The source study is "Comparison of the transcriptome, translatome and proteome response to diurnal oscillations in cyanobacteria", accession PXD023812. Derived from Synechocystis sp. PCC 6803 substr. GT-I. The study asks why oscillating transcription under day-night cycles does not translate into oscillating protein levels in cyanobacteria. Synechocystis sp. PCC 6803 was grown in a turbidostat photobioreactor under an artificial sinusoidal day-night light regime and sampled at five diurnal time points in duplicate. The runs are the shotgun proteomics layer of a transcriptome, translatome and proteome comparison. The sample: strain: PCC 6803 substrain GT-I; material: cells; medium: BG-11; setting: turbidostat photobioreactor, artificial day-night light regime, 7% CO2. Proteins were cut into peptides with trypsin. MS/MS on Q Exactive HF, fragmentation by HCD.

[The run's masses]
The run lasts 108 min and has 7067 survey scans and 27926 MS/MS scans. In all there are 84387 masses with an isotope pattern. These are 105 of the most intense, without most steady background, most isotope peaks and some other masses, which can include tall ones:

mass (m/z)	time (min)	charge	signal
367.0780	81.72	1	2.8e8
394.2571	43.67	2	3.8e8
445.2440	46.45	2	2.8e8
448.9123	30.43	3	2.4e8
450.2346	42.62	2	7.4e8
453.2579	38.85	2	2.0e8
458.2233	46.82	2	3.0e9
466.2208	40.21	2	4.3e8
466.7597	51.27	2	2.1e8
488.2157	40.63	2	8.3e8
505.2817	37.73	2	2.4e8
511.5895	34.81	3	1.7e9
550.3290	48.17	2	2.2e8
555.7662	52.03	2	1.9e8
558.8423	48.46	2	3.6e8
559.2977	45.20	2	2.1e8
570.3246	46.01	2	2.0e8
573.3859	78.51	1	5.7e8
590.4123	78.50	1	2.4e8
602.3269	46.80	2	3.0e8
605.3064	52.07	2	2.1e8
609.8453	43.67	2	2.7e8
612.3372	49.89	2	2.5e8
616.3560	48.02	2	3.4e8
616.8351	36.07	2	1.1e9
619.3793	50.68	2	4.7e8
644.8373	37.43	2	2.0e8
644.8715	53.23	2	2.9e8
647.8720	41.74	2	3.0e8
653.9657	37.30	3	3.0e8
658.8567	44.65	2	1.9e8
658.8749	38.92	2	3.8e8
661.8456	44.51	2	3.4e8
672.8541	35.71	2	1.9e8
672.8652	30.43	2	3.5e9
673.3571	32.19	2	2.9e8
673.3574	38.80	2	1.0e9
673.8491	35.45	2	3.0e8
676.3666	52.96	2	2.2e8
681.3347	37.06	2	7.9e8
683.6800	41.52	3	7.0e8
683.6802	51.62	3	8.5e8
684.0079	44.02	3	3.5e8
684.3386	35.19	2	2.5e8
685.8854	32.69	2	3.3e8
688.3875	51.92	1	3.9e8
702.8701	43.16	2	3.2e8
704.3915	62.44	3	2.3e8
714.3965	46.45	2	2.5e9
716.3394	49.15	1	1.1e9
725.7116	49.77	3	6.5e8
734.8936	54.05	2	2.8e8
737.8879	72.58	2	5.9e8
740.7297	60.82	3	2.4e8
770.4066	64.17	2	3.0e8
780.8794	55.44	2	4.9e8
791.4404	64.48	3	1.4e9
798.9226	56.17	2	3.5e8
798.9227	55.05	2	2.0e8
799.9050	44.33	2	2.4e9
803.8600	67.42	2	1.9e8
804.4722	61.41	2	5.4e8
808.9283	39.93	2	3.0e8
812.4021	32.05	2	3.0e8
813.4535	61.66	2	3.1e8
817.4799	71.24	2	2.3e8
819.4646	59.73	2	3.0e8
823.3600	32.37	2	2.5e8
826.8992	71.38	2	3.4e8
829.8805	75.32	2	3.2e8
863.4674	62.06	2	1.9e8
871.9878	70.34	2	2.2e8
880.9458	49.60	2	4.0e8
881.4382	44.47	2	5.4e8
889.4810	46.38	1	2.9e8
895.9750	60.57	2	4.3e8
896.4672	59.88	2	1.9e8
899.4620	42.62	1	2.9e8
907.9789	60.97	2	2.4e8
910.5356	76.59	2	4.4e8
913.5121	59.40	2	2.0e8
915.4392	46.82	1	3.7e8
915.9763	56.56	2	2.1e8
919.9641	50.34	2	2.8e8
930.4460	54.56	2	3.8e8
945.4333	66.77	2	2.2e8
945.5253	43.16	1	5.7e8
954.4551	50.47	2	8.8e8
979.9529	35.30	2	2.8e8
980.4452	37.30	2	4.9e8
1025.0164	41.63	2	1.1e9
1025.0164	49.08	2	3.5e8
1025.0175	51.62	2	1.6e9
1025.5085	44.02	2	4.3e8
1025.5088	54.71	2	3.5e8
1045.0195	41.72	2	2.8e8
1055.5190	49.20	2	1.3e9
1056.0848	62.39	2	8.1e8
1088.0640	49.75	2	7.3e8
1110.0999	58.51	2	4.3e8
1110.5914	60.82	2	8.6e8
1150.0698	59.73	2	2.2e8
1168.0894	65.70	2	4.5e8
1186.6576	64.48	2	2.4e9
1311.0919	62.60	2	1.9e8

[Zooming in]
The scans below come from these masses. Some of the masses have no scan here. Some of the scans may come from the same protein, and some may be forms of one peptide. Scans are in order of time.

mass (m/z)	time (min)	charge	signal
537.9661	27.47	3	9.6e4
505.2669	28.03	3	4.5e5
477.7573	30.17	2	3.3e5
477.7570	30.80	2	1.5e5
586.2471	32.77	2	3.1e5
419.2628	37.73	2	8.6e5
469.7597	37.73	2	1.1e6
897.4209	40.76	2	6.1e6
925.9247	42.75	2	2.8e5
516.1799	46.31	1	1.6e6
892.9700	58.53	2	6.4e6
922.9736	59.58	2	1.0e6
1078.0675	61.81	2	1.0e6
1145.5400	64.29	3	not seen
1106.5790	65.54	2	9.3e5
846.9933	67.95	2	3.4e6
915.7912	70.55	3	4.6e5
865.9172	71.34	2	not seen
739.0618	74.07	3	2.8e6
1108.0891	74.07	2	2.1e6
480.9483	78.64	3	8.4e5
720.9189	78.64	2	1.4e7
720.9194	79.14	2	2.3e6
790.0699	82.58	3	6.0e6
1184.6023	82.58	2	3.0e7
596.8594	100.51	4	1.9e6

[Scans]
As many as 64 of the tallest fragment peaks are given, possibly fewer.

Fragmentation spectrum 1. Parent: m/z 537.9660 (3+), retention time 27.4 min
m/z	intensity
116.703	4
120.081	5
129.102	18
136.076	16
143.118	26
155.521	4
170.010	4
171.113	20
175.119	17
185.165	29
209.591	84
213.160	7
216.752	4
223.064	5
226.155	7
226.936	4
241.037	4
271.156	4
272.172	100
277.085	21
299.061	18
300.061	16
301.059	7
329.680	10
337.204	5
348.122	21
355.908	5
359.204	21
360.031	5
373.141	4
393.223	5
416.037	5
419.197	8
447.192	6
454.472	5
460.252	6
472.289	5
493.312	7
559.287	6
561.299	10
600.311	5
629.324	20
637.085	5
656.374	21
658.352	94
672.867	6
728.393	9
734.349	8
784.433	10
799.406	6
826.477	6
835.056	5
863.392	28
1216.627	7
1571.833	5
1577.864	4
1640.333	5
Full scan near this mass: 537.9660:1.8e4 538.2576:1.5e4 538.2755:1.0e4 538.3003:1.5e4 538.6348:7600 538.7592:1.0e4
Leading candidate: VAPKPIGYQPTVGER, probability 99%
Peak annotations: y1 at 175.12 | y4 at 460.25 | y5 at 561.30 | y6 at 658.35 | y6 2+ at 329.68 | y11 at 1216.63 | y12 2+ at 672.87 | b2 at 171.11 | b5 at 493.31 | b8 at 826.48 | y11-NH3 2+ at 600.31 | a2 at 143.12 | PIGYQ internal at 559.29 | PKPIGY internal at 656.37 | Imm-Y at 136.08
Likely interfering peptide: M[Oxidation]EAVLEDPR, 2+, precursor 538.26. Ions: y2 at 272.17 | b2 at 277.09 | b3 at 348.12 | b4 at 447.19 | y5 at 629.32 | y6 at 728.39

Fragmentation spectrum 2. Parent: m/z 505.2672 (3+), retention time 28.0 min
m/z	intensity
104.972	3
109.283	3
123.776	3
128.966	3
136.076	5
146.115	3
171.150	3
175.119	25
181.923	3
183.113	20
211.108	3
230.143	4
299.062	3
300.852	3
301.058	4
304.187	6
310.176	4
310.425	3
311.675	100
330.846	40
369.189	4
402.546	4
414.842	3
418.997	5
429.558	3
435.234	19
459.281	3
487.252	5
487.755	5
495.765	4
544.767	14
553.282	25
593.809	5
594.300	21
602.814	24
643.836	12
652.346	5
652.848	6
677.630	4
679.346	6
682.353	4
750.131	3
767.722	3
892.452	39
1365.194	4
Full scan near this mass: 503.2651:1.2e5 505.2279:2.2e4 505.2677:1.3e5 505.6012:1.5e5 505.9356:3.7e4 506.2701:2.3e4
Leading candidate: [Gln->pyro-Glu]-QVVVDRPDYAGRR, probability 99%
Peak annotations: y1 at 175.12 | y4 at 459.28 | y4 2+ at 230.14 | y5 2+ at 311.68 | y6 2+ at 369.19 | y8 2+ at 495.77 | y9 2+ at 553.28 | y10 2+ at 602.81 | y11 2+ at 652.35 | y11 3+ at 435.23 | b2 at 211.11 | b3 at 310.18 | b8 at 892.45 | y8-NH3 2+ at 487.25 | y9-NH3 2+ at 544.77 | y10-H2O 2+ at 593.81 | y10-NH3 2+ at 594.30 | y11-NH3 2+ at 643.84 | a2 at 183.11 | Imm-Y at 136.08 | y8-NH3 2+ 13C at 487.76 | y11 2+ 13C at 652.85

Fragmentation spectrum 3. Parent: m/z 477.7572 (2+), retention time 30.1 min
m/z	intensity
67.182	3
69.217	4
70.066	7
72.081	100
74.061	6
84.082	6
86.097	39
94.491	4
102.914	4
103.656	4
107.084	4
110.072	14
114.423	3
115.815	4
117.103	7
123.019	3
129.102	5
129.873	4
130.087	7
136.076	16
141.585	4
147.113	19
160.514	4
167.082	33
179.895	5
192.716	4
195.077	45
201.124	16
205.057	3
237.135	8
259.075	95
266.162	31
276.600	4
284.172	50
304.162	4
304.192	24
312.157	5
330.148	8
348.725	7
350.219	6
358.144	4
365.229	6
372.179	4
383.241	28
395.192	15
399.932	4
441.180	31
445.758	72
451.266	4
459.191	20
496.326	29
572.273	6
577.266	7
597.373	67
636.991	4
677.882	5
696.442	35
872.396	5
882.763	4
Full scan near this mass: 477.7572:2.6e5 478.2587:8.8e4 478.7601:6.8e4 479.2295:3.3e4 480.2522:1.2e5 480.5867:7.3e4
Leading candidate: [Gln->pyro-Glu]-QM[Oxidation]VTLVHK, probability 99%
Peak annotations: y1 at 147.11 | y2 at 284.17 | y3 at 383.24 | y4 at 496.33 | y5 at 597.37 | y6 at 696.44 | y6 2+ at 348.73 | b2 at 259.08 | b3 at 358.14 | b4 at 459.19 | b5 at 572.27 | y1-H2O at 129.10 | y1-NH3 at 130.09 | y2-H2O at 266.16 | y3-H2O at 365.23 | b2-CH4SO at 195.08 | b4-CH4SO at 395.19 | b4-H2O at 441.18 | a3 at 330.15 | precursor-CH4SO 2+ at 445.76 | VT internal at 201.12 | VH internal at 237.14 | LVH internal at 350.22 | TLVH internal at 451.27 | Imm-V at 72.08 | Imm-T at 74.06 | Imm-K-NH3 at 84.08 | Imm-L/I at 86.10 | Imm-H at 110.07

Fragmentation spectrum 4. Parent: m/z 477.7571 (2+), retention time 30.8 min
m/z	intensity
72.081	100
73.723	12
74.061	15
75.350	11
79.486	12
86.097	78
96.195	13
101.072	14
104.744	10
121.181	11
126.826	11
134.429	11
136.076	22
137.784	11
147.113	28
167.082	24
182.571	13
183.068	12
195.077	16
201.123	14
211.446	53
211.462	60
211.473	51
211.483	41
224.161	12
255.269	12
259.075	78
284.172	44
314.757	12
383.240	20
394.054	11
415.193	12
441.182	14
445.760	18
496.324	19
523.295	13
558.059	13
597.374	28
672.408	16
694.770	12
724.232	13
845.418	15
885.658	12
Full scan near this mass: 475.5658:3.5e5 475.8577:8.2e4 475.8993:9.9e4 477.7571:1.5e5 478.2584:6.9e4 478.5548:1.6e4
The same precursor as scan 3. The peaks in common include that scan's b2, y1, y2, y3, y4 and y5.
Leading candidate: [Gln->pyro-Glu]-QM[Oxidation]VTLVHK, probability 99%
Peak annotations: y1 at 147.11 | y2 at 284.17 | y3 at 383.24 | y4 at 496.32 | y5 at 597.37 | b2 at 259.08 | b2-CH4SO at 195.08 | b4-H2O at 441.18 | precursor-CH4SO 2+ at 445.76 | VT internal at 201.12 | Imm-V at 72.08 | Imm-T at 74.06 | Imm-L/I at 86.10 | Imm-Q at 101.07

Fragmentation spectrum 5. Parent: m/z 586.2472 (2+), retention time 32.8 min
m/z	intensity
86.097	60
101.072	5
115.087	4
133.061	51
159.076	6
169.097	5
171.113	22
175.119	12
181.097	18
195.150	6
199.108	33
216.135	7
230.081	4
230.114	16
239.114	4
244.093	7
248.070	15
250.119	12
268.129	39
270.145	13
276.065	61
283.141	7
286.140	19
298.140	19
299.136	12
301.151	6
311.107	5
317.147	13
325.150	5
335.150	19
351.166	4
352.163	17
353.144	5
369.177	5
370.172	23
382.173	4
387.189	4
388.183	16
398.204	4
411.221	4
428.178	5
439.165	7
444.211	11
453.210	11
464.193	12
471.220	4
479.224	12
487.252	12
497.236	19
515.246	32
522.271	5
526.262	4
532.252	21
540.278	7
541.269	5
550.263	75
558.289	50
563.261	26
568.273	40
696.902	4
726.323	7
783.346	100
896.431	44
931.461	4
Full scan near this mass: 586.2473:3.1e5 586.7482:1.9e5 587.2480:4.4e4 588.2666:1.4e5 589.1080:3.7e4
Leading candidate: DC[Carbamidomethyl]LGYVEC[Carbamidomethyl]R, probability 99%
Peak annotations: y1 at 175.12 | y2 at 335.15 | y3 at 464.19 | y4 at 563.26 | y5 at 726.32 | y6 at 783.35 | y7 at 896.43 | b2 at 276.07 | a2 at 248.07 | Imm-L/I at 86.10

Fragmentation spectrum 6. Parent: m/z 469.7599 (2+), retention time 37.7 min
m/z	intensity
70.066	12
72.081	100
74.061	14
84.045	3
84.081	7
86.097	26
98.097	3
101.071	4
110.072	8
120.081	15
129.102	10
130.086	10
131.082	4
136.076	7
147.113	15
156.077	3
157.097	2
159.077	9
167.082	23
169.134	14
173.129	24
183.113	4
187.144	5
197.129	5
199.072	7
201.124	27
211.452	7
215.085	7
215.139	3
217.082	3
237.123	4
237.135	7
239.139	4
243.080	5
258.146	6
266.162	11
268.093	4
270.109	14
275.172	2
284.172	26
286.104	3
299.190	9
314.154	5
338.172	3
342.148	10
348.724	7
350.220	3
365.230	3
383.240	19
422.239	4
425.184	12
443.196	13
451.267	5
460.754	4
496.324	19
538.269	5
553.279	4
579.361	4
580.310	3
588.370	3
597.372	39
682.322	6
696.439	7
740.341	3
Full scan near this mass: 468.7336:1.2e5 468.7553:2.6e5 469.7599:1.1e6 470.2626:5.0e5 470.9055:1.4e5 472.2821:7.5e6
Against scan 4, the neutral mass is about 15.99 Da lighter. The peaks in common include that scan's y1, y2, y3, y4 and y5. Shifted by that mass: scan 4's b2 to 243.08.
Leading candidate: [Gln->pyro-Glu]-QMVTLVHK, probability 99%
Peak annotations: y1 at 147.11 | y2 at 284.17 | y3 at 383.24 | y4 at 496.32 | y5 at 597.37 | y5 2+ at 299.19 | y6 at 696.44 | y6 2+ at 348.72 | b2 at 243.08 | b3 at 342.15 | b4 at 443.20 | y1-H2O at 129.10 | y1-NH3 at 130.09 | y2-H2O at 266.16 | y3-H2O at 365.23 | y5-H2O at 579.36 | b4-H2O at 425.18 | b5-H2O at 538.27 | a1 at 84.05 | a2 at 215.09 | a3 at 314.15 | precursor-H2O 2+ at 460.75 | VT-CO internal at 173.13 | VT-H2O internal at 183.11 | TL-CO internal at 187.14 | TL-H2O internal at 197.13 | VT internal at 201.12 | TL internal at 215.14 | VH internal at 237.14 | LVH internal at 350.22 | TLVH internal at 451.27 | Imm-V at 72.08 | Imm-T at 74.06 | Imm-K-NH3 at 84.08 | Imm-L/I at 86.10 | Imm-Q at 101.07 | Imm-H at 110.07

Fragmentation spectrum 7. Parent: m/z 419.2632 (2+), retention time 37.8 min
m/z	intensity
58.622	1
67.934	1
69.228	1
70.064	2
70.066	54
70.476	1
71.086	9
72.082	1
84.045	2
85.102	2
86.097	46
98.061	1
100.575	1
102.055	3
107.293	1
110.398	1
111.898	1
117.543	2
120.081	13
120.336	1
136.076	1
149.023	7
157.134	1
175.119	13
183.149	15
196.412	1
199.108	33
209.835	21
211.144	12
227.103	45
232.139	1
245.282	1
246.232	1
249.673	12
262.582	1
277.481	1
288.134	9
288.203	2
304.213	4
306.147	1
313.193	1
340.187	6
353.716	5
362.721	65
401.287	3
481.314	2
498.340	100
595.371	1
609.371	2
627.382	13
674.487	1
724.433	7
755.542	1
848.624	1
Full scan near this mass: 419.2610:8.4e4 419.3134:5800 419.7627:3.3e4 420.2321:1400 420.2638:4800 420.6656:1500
Leading candidate: LPEPLIR, probability 99%
Peak annotations: y1 at 175.12 | y2 at 288.20 | y3 at 401.29 | y4 at 498.34 | y4 2+ at 249.67 | y5 at 627.38 | y6 at 724.43 | y6 2+ at 362.72 | b2 at 211.14 | b3 at 340.19 | y4-NH3 at 481.31 | y5-H2O at 609.37 | y6-H2O 2+ at 353.72 | a2 at 183.15 | PE-CO internal at 199.11 | PE internal at 227.10 | Imm-P at 70.07 | Imm-E-H2O at 84.05 | Imm-L/I at 86.10 | Imm-E at 102.06

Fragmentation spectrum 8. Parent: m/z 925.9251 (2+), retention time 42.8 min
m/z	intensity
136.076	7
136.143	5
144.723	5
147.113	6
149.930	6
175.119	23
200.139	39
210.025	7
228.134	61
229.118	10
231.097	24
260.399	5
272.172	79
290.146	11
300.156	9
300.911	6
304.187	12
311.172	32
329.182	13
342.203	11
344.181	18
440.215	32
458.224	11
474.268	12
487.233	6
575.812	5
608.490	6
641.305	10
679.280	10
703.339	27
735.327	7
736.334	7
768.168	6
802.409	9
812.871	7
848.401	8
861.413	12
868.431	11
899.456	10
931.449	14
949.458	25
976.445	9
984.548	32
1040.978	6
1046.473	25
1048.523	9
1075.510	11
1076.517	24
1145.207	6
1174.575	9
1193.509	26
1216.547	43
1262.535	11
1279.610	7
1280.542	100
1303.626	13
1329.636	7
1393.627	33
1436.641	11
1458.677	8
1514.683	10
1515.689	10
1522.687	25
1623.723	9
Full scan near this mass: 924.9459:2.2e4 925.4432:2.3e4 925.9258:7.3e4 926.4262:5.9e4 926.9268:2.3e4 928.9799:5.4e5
Leading candidate: NLTEISM[Oxidation]DEVNDAIDR, probability 99%
Peak annotations: y1 at 175.12 | y2 at 290.15 | y4 at 474.27 | y6 at 703.34 | y7 at 802.41 | y8 at 931.45 | y9 at 1046.47 | y10 at 1193.51 | y11 at 1280.54 | y12 at 1393.63 | y13 at 1522.69 | y14 at 1623.72 | b2 at 228.13 | b3 at 329.18 | b4 at 458.22 | y11-CH4SO at 1216.55 | y12-CH4SO at 1329.64 | y13-CH4SO at 1458.68 | b3-H2O at 311.17 | b4-H2O at 440.22 | a2 at 200.14 | EV internal at 229.12 | TE internal at 231.10 | DAI internal at 300.16 | LTE internal at 344.18

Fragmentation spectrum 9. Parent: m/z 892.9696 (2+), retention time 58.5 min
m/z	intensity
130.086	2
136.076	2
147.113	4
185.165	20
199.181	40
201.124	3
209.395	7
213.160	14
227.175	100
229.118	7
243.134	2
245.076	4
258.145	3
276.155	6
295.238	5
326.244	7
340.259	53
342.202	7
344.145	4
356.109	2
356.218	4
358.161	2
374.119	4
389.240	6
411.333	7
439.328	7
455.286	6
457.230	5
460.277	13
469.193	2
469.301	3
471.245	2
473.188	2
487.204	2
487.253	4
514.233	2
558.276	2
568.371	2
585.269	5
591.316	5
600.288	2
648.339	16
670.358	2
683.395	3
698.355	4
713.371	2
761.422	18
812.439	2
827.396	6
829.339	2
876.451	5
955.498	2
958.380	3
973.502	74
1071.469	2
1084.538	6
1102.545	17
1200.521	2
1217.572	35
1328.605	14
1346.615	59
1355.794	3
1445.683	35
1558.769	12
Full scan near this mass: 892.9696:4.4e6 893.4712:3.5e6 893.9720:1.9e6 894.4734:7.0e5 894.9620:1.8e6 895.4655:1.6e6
Leading candidate: LLLVEDEPDLGMALEK, probability 99%
Peak annotations: y1 at 147.11 | y2 at 276.16 | y3 at 389.24 | y4 at 460.28 | y5 at 591.32 | y6 at 648.34 | y7 at 761.42 | y8 at 876.45 | y9 at 973.50 | y9 2+ at 487.25 | y10 at 1102.55 | y11 at 1217.57 | y12 at 1346.62 | y13 at 1445.68 | y14 at 1558.77 | b2 at 227.18 | b3 at 340.26 | b4 at 439.33 | b5 at 568.37 | b6 at 683.40 | b7 at 812.44 | y1-NH3 at 130.09 | y2-H2O at 258.15 | y9-H2O at 955.50 | y10-H2O at 1084.54 | y11-H2O 2+ at 600.29 | y12-H2O at 1328.61 | a2 at 199.18 | a4 at 411.33 | LV-CO internal at 185.17 | VE-CO internal at 201.12 | LV internal at 213.16 | VE internal at 229.12 | LE internal at 243.13 | ED internal at 245.08 | LLV internal at 326.24 | LVE internal at 342.20 | VED internal at 344.15 | EDE-H2O internal at 356.11 | EDE internal at 374.12 | LLVE internal at 455.29 | LVED internal at 457.23 | VEDE internal at 473.19 | PDLGM internal at 514.23 | PDLGMA internal at 585.27

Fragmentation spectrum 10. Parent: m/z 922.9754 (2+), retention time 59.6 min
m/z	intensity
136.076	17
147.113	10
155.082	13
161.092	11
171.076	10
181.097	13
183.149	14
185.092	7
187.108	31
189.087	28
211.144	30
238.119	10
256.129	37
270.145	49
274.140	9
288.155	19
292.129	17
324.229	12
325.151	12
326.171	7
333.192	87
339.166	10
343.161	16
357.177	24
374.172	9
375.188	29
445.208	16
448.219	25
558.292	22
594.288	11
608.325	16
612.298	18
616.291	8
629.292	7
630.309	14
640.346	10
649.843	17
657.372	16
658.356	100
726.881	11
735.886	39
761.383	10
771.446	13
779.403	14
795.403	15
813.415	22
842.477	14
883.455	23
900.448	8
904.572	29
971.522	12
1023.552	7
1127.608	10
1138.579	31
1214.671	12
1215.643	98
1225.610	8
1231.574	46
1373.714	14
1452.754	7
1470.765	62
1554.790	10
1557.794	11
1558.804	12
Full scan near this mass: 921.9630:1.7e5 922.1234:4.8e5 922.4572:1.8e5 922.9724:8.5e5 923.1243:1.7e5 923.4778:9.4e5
Leading candidate: TSVSPGTPFEALPLN[Deamidated]WK, probability 99%
Peak annotations: y1 at 147.11 | y2 at 333.19 | y3 at 448.22 | y5 at 658.36 | y6 at 771.45 | y7 at 842.48 | y8 at 971.52 | y10 at 1215.64 | y10 2+ at 608.33 | y12 at 1373.71 | y13 at 1470.77 | y13 2+ at 735.89 | y14 at 1557.79 | y14 2+ at 779.40 | b2 at 189.09 | b3 at 288.16 | b4 at 375.19 | b7 at 630.31 | y11-H2O 2+ at 649.84 | y13-H2O at 1452.75 | y13-H2O 2+ at 726.88 | b2-H2O at 171.08 | b3-H2O at 270.15 | b4-H2O at 357.18 | b7-H2O at 612.30 | a2 at 161.09 | PG internal at 155.08 | LP-CO internal at 183.15 | SP internal at 185.09 | SV internal at 187.11 | LP internal at 211.14 | PGT-H2O internal at 238.12 | PGT internal at 256.13 | SVS internal at 274.14 | LPL internal at 324.23 | PLN[Deamidated] internal at 326.17 | SPGT internal at 343.16 | PFE internal at 374.17 | PFEA internal at 445.21 | PFEAL internal at 558.29 | PGTPFE internal at 629.29 | y14 13C at 1558.80

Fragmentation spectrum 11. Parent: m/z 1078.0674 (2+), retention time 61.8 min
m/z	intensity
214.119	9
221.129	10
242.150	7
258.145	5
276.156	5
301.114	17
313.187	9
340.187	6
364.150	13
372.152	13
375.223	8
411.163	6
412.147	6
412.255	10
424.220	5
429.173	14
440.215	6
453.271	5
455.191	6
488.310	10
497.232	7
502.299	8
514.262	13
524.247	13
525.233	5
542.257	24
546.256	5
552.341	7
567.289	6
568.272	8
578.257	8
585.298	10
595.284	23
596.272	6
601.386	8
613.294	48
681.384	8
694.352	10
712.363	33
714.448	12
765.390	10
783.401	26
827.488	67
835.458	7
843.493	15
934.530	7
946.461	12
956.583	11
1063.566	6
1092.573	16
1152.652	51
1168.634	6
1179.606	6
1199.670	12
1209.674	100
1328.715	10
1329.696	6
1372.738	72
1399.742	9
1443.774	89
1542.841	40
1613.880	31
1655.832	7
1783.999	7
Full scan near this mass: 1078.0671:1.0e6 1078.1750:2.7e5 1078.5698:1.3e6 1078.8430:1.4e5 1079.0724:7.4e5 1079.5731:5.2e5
Leading candidate: N[Deamidated]GQAGLAVAYGPVEPEILVEK, probability 95%
Peak annotations: y2 at 276.16 | y3 at 375.22 | y4 at 488.31 | y7 at 827.49 | y10 at 1152.65 | y11 at 1209.67 | y12 at 1372.74 | y13 at 1443.77 | y14 at 1542.84 | y15 at 1613.88 | y17 at 1784.00 | b3 at 301.11 | b4 at 372.15 | b5 at 429.17 | b6 at 542.26 | b7 at 613.29 | b8 at 712.36 | b9 at 783.40 | b10 at 946.46 | y2-H2O at 258.15 | b5-H2O at 411.16 | b5-NH3 at 412.15 | b6-H2O at 524.25 | b6-NH3 at 525.23 | b7-H2O at 595.28 | b7-NH3 at 596.27 | b8-H2O at 694.35 | b9-H2O at 765.39 | a6 at 514.26 | a7 at 585.30 | AGL internal at 242.15 | AGLA internal at 313.19 | PEI internal at 340.19 | PEIL internal at 453.27 | PEILV internal at 552.34 | PEILVE internal at 681.38

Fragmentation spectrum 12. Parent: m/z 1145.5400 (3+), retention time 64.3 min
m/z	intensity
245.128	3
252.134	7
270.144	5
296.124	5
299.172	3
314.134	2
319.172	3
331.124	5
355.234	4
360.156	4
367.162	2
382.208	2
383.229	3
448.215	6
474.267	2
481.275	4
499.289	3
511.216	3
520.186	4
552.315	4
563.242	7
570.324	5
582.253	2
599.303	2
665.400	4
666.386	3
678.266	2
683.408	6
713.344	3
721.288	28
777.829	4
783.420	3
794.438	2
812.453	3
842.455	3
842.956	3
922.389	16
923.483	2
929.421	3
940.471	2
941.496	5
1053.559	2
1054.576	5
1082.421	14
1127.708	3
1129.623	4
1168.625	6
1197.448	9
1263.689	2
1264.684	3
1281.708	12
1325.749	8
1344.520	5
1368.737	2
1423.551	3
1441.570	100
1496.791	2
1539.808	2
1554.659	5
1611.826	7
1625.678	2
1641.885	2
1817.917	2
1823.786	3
Leading candidate: LGQTVAIEELNISQDPTAIPFDC[Carbamidomethyl]PFDDEGSR, probability 99%
Peak annotations: y3 at 319.17 | y4 at 448.22 | y5 at 563.24 | y6 at 678.27 | y8 at 922.39 | y9 at 1082.42 | y10 at 1197.45 | y11 at 1344.52 | y12 at 1441.57 | y12 2+ at 721.29 | y13 at 1554.66 | y13 2+ at 777.83 | y14 at 1625.68 | y16 at 1823.79 | b3 at 299.17 | b5 at 499.29 | b6 at 570.32 | b7 at 683.41 | b8 at 812.45 | b9 at 941.50 | b10 at 1054.58 | b11 at 1168.63 | b12 at 1281.71 | b13 at 1368.74 | b14 at 1496.79 | b15 at 1611.83 | y2-NH3 at 245.13 | y6-NH3 2+ at 331.12 | y12-H2O at 1423.55 | b4-H2O at 382.21 | b5-H2O at 481.28 | b6-H2O at 552.32 | b7-H2O at 665.40 | b7-NH3 at 666.39 | b8-H2O at 794.44 | b9-H2O at 923.48 | b12-H2O at 1263.69 | b12-NH3 at 1264.68 | PTA-H2O internal at 252.13 | PTA internal at 270.14 | DPT-H2O internal at 296.12 | DPT internal at 314.13 | PFD internal at 360.16 | PTAI internal at 383.23 | PFDC[Carbamidomethyl] internal at 520.19

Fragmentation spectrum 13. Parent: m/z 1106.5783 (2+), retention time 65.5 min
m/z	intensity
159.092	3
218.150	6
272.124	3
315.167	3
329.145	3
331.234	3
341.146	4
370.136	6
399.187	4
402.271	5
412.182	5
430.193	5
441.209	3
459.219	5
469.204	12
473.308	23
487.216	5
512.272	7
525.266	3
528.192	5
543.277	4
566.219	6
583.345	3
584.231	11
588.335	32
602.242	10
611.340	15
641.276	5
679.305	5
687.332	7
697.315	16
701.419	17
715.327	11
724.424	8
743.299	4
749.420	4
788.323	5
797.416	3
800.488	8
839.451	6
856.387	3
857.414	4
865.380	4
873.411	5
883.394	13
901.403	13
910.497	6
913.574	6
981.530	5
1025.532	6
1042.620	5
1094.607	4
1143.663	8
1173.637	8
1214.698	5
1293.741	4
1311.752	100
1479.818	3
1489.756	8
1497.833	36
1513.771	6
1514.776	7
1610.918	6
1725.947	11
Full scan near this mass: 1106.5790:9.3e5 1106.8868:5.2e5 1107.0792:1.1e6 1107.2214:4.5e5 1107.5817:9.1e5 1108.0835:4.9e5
Leading candidate: GDGTGVDIWPATELVIN[Deamidated]AAIAK, probability 99%
Peak annotations: y2 at 218.15 | y3 at 331.23 | y4 at 402.27 | y5 at 473.31 | y6 at 588.34 | y7 at 701.42 | y8 at 800.49 | y9 at 913.57 | y10 at 1042.62 | y11 at 1143.66 | y12 at 1214.70 | y13 at 1311.75 | y14 at 1497.83 | y14 2+ at 749.42 | y15 at 1610.92 | y16 at 1725.95 | b6 at 487.22 | b7 at 602.24 | b8 at 715.33 | b9 at 901.40 | y13-H2O at 1293.74 | y14-H2O at 1479.82 | b5-H2O at 370.14 | b6-H2O at 469.20 | b7-H2O at 584.23 | b8-H2O at 697.32 | b9-H2O at 883.39 | a6 at 459.22 | a8 at 687.33 | a9 at 873.41 | GVD internal at 272.12 | GTGV internal at 315.17 | PATE internal at 399.19 | PATEL internal at 512.27 | PATELV internal at 611.34 | Imm-W at 159.09

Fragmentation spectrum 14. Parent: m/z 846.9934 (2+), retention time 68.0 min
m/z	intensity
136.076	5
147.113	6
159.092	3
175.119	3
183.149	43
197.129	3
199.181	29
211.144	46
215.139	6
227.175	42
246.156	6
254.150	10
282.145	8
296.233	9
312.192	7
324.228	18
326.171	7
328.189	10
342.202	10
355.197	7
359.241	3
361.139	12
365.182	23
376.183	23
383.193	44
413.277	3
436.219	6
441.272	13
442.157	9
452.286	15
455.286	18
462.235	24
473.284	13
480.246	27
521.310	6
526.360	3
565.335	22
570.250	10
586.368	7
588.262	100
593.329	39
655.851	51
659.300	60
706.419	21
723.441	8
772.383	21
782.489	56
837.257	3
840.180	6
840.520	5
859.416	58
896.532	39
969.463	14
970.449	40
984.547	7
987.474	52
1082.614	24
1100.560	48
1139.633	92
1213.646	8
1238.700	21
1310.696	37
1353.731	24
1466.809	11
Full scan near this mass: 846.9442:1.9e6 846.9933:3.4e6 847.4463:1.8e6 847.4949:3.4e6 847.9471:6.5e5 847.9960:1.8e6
Leading candidate: LLLDVGWNPVINLAR, probability 99%
Peak annotations: y1 at 175.12 | y2 at 246.16 | y3 at 359.24 | y4 at 473.28 | y5 at 586.37 | y7 at 782.49 | y8 at 896.53 | y9 at 1082.61 | y10 at 1139.63 | y11 at 1238.70 | y12 at 1353.73 | y13 at 1466.81 | b2 at 227.18 | b4 at 455.29 | a2 at 199.18 | LDV internal at 328.19 | LLD internal at 342.20 | LLDV internal at 441.27 | Imm-W at 159.09

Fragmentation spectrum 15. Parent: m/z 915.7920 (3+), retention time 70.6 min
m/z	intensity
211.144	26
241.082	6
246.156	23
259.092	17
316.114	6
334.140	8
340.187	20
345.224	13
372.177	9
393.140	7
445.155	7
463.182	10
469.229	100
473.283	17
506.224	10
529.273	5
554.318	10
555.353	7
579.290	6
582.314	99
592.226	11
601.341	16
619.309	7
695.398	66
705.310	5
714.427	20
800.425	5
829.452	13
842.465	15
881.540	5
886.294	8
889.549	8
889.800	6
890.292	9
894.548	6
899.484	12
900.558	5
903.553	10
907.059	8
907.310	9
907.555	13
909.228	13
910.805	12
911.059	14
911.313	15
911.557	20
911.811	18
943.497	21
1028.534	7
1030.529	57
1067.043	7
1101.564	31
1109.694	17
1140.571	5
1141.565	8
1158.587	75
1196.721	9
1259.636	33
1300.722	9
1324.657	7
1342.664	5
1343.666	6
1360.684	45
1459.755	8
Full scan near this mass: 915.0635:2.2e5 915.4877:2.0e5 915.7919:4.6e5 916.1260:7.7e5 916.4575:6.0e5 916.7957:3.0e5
Leading candidate: [Delta:H(2)C(2)]-IAEEIIFGEEEVTTGASNDLQQVAR, probability 90%
Peak annotations: y2 at 246.16 | y3 at 345.22 | y4 at 473.28 | y5 at 601.34 | y6 at 714.43 | y7 at 829.45 | y8 at 943.50 | y9 at 1030.53 | y10 at 1101.56 | y11 at 1158.59 | y12 at 1259.64 | y13 at 1360.68 | y14 at 1459.76 | b2 at 211.14 | b3 at 340.19 | b4 at 469.23 | b5 at 582.31 | b6 at 695.40 | b7 at 842.47 | b8 at 899.48 | b9 at 1028.53 | y11-H2O at 1140.57 | y11-NH3 at 1141.57 | y13-H2O at 1342.66 | y13-NH3 at 1343.67 | a5 at 554.32 | EE-H2O internal at 241.08 | EE internal at 259.09 | GEE internal at 316.11 | FGE internal at 334.14 | EEI internal at 372.18 | GEEE internal at 445.16 | FGEE internal at 463.18

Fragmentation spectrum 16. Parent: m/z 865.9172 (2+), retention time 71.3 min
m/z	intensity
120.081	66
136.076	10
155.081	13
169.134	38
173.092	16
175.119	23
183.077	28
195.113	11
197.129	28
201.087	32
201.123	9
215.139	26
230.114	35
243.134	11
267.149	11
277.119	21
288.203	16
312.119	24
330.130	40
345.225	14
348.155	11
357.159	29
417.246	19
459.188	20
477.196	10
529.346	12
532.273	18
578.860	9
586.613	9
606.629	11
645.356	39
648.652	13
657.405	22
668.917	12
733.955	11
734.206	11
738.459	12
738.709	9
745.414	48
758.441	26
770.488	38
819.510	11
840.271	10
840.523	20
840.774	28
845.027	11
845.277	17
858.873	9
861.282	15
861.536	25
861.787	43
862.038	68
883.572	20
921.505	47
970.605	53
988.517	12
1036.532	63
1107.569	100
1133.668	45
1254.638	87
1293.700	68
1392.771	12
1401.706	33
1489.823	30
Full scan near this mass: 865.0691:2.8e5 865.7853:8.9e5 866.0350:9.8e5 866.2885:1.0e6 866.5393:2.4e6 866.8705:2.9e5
Leading candidate: EAEFFADYILDELR, probability 99%
Peak annotations: y1 at 175.12 | y2 at 288.20 | y3 at 417.25 | y4 at 532.27 | y5 at 645.36 | y6 at 758.44 | y7 at 921.51 | y8 at 1036.53 | y9 at 1107.57 | y10 at 1254.64 | y11 at 1401.71 | b2 at 201.09 | b3 at 330.13 | b4 at 477.20 | b2-H2O at 183.08 | b3-H2O at 312.12 | b4-H2O at 459.19 | a2 at 173.09 | EF internal at 277.12 | AEF internal at 348.16 | Imm-F at 120.08 | Imm-Y at 136.08
Likely interfering peptide: EIPVC[Carbamidomethyl]YSILQALGLR, 2+, precursor 866.48. Ions: b2 at 243.13 | y3 at 345.23 | y5 at 529.35 | y6 at 657.41 | y7 at 770.49 | y8 at 883.57 | y9 at 970.61 | y10 at 1133.67 | y11 at 1293.70 | y12 at 1392.77 | y13 at 1489.82

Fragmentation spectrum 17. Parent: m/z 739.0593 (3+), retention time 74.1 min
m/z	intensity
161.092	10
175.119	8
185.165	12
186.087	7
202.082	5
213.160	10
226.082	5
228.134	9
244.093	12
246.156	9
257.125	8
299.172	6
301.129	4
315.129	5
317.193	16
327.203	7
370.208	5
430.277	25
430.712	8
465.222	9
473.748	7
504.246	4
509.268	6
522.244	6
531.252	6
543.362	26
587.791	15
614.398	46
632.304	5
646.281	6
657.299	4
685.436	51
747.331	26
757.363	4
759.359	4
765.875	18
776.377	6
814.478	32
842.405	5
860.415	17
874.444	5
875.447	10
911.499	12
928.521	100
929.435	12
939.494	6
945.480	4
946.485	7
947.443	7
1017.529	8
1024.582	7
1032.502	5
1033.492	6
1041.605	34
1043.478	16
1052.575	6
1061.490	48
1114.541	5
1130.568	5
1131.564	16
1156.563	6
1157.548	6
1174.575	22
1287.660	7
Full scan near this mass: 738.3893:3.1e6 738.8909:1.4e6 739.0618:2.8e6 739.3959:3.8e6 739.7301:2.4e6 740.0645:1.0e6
Leading candidate: TPGFTGADLSNLLNEAAILAAR, probability 98%
Peak annotations: y1 at 175.12 | y2 at 246.16 | y3 at 317.19 | y4 at 430.28 | y5 at 543.36 | y6 at 614.40 | y7 at 685.44 | y8 at 814.48 | y9 at 928.52 | y10 at 1041.61 | b5 at 504.25 | b7 at 632.30 | b8 at 747.33 | b9 at 860.42 | b10 at 947.44 | b11 at 1061.49 | b12 at 1174.58 | b13 at 1287.66 | y9-NH3 at 911.50 | y10-NH3 at 1024.58 | b9-H2O at 842.41 | b10-H2O at 929.44 | b11-H2O at 1043.48 | b12-H2O at 1156.56 | b12-NH3 at 1157.55 | a3 at 228.13 | a11 at 1033.49 | SN internal at 202.08 | NE-H2O internal at 226.08 | NE internal at 244.09 | NEA internal at 315.13
Likely interfering peptide: LVNWDFVAANLAAA, 2+, precursor 737.89. Ions: y2 at 161.09 | b2 at 213.16 | b3 at 327.20 | b7 at 874.44 | b8 at 945.48 | b10 at 1130.57

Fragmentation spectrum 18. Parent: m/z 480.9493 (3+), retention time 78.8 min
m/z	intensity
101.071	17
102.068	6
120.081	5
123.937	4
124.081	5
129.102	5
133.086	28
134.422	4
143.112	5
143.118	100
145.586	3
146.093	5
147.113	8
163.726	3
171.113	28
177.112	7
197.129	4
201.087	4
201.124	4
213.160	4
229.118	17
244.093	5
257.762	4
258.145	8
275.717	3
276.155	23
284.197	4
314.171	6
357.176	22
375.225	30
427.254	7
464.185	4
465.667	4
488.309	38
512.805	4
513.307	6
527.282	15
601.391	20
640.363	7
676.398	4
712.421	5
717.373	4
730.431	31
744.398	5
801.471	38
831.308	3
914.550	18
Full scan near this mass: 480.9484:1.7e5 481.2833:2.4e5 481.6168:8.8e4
Leading candidate: GILDQLAEILVEK, probability 99%
Peak annotations: y1 at 147.11 | y2 at 276.16 | y3 at 375.23 | y4 at 488.31 | y5 at 601.39 | y6 at 730.43 | y7 at 801.47 | y8 at 914.55 | b2 at 171.11 | b3 at 284.20 | b5 at 527.28 | b6 at 640.36 | y1-H2O at 129.10 | y2-H2O at 258.15 | y6-H2O at 712.42 | y9-H2O 2+ at 512.81 | a2 at 143.12 | AE internal at 201.09 | LD-CO internal at 201.12 | LV internal at 213.16 | LD internal at 229.12 | DQ internal at 244.09 | LAE internal at 314.17 | LDQ internal at 357.18 | LAEI internal at 427.25 | Imm-Q at 101.07

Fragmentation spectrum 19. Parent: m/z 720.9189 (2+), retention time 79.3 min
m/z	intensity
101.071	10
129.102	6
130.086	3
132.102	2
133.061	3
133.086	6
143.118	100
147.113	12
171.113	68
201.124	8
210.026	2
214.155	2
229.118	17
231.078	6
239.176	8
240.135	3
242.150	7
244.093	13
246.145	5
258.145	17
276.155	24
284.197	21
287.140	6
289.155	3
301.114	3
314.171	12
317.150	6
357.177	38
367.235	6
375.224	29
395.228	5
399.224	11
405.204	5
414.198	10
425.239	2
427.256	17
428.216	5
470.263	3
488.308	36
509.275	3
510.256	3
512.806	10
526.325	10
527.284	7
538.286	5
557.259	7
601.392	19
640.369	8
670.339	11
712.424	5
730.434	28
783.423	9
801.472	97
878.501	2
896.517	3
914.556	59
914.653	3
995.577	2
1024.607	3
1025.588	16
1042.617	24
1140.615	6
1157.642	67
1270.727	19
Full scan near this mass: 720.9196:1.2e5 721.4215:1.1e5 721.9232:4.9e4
Same neutral mass as scan 18, at another charge and at about the same time. Recurring here: scan 18's y1, y2, y3, y4, y5, y6, y7 and y8.
Leading candidate: GILDQLAEILVEK, probability 99%
Peak annotations: y1 at 147.11 | y2 at 276.16 | y3 at 375.22 | y4 at 488.31 | y5 at 601.39 | y6 at 730.43 | y7 at 801.47 | y8 at 914.56 | y9 at 1042.62 | y10 at 1157.64 | y11 at 1270.73 | b2 at 171.11 | b3 at 284.20 | b4 at 399.22 | b5 at 527.28 | b6 at 640.37 | y1-H2O at 129.10 | y1-NH3 at 130.09 | y2-H2O at 258.15 | y6-H2O at 712.42 | y9-H2O at 1024.61 | y9-NH3 at 1025.59 | y9-H2O 2+ at 512.81 | y10-NH3 at 1140.62 | b5-H2O at 509.28 | b5-NH3 at 510.26 | a2 at 143.12 | LD-CO internal at 201.12 | QL-CO internal at 214.16 | LD internal at 229.12 | QL internal at 242.15 | DQ internal at 244.09 | LAE internal at 314.17 | LDQ internal at 357.18 | LAEI internal at 427.26 | DQLA internal at 428.22 | ILDQ internal at 470.26 | Imm-Q at 101.07

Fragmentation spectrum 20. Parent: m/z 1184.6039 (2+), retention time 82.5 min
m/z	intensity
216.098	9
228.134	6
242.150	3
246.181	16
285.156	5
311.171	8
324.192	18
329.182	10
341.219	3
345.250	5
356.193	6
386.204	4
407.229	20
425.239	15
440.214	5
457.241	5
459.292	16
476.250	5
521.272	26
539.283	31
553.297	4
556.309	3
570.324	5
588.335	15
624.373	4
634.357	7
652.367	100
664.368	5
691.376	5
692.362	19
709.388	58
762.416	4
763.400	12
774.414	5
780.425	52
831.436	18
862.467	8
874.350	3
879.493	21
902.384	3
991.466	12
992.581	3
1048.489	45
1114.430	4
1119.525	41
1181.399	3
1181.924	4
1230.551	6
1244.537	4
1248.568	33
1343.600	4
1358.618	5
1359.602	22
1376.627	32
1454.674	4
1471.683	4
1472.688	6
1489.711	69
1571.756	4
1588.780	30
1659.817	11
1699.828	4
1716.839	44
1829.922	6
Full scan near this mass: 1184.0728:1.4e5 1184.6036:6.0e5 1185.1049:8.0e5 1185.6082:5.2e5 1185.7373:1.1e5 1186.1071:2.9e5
Leading candidate: [Gln->pyro-Glu]-QVLTNLGAVLQEAGC[Carbamidomethyl]GWENVVK, probability 99%
Peak annotations: y2 at 246.18 | y3 at 345.25 | y4 at 459.29 | y5 at 588.34 | y6 at 774.41 | y7 at 831.44 | y8 at 991.47 | y9 at 1048.49 | y10 at 1119.53 | y11 at 1248.57 | y12 at 1376.63 | y13 at 1489.71 | y14 at 1588.78 | y15 at 1659.82 | y16 at 1716.84 | y17 at 1829.92 | b3 at 324.19 | b4 at 425.24 | b5 at 539.28 | b6 at 652.37 | b7 at 709.39 | b8 at 780.43 | b9 at 879.49 | b10 at 992.58 | y5-H2O at 570.32 | y11-H2O at 1230.55 | y12-H2O at 1358.62 | y12-NH3 at 1359.60 | y13-NH3 at 1472.69 | y14-NH3 at 1571.76 | b4-H2O at 407.23 | b5-H2O at 521.27 | b6-H2O at 634.36 | b7-H2O at 691.38 | b7-NH3 at 692.36 | b8-H2O at 762.42 | b8-NH3 at 763.40 | b9-NH3 at 862.47 | a6 at 624.37 | TN internal at 216.10 | NL internal at 228.13 | LQ internal at 242.15 | NLG internal at 285.16 | LTN-H2O internal at 311.17 | LTN internal at 329.18 | VLQ internal at 341.22 | NLGA internal at 356.19 | TNLG internal at 386.20

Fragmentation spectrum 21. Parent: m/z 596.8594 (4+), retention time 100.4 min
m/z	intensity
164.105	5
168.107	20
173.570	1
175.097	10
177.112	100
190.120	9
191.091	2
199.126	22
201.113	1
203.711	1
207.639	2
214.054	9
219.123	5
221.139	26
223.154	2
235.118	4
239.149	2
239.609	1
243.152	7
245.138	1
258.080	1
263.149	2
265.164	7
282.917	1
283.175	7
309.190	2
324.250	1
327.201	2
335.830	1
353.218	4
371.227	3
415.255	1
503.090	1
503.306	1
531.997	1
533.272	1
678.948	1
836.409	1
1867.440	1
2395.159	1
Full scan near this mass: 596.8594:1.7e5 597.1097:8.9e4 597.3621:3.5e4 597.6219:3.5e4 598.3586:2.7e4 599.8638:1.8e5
Leading candidate: unidentified

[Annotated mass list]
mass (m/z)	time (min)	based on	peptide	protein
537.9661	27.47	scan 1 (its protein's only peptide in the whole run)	VAPKPIGYQPTVGER	mutS2 (rests on one peptide)
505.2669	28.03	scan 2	[Gln->pyro-Glu]-QVVVDRPDYAGRR	ftsH3
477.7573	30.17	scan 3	[Gln->pyro-Glu]-QM[Oxidation]VTLVHK	icd
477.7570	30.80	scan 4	[Gln->pyro-Glu]-QM[Oxidation]VTLVHK	icd
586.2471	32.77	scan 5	DC[Carbamidomethyl]LGYVEC[Carbamidomethyl]R	Slr0001 protein (Q55660)
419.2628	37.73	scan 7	LPEPLIR	trpS
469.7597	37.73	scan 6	[Gln->pyro-Glu]-QMVTLVHK	icd
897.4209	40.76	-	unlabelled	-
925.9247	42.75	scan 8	NLTEISM[Oxidation]DEVNDAIDR	ftsH3
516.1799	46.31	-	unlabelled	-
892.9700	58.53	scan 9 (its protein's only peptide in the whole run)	LLLVEDEPDLGMALEK	OmpR subfamily (Q55942) (rests on one peptide)
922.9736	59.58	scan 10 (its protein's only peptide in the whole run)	TSVSPGTPFEALPLN[Deamidated]WK	rub (rests on one peptide)
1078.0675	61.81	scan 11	N[Deamidated]GQAGLAVAYGPVEPEILVEK	pmbA
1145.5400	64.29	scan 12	LGQTVAIEELNISQDPTAIPFDC[Carbamidomethyl]PFDDEGSR	pmbA
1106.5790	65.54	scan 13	GDGTGVDIWPATELVIN[Deamidated]AAIAK	icd
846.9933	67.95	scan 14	LLLDVGWNPVINLAR	ponA
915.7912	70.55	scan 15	[Delta:H(2)C(2)]-IAEEIIFGEEEVTTGASNDLQQVAR	ftsH3
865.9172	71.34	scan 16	EAEFFADYILDELR	ponA
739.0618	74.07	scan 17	TPGFTGADLSNLLNEAAILAAR	ftsH3
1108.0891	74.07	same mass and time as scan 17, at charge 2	TPGFTGADLSNLLNEAAILAAR	ftsH3
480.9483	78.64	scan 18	GILDQLAEILVEK	ftsH3
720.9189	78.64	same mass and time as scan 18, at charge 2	GILDQLAEILVEK	ftsH3
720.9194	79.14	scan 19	GILDQLAEILVEK	ftsH3
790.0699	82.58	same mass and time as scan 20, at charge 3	[Gln->pyro-Glu]-QVLTNLGAVLQEAGC[Carbamidomethyl]GWENVVK	slr0709
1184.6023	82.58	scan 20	[Gln->pyro-Glu]-QVLTNLGAVLQEAGC[Carbamidomethyl]GWENVVK	slr0709
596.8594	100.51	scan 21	unlabelled	-

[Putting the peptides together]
- Scans 2, 8, 15, 17, 18 and 19: 5 peptides of ATP-dependent zinc metalloprotease FtsH 3 (ftsH3, P72991). These scans cover residues 325-337, 362-383, 385-400, 486-510 and 581-593 of its 616 residues.
- Scans 3, 4, 6 and 13: 2 peptides of Isocitrate dehydrogenase [NADP] (icd, P80046). These scans cover residues 34-55 and 230-237 of its 475 residues.
- Scans 11 and 12: 2 peptides of PmbA protein (pmbA, P73501). These scans cover residues 57-77 and 250-280 of its 427 residues.
- Scans 14 and 16: 2 peptides of Penicillin-binding protein 1A (ponA, Q55683). These scans cover residues 442-455 and 602-616 of its 885 residues.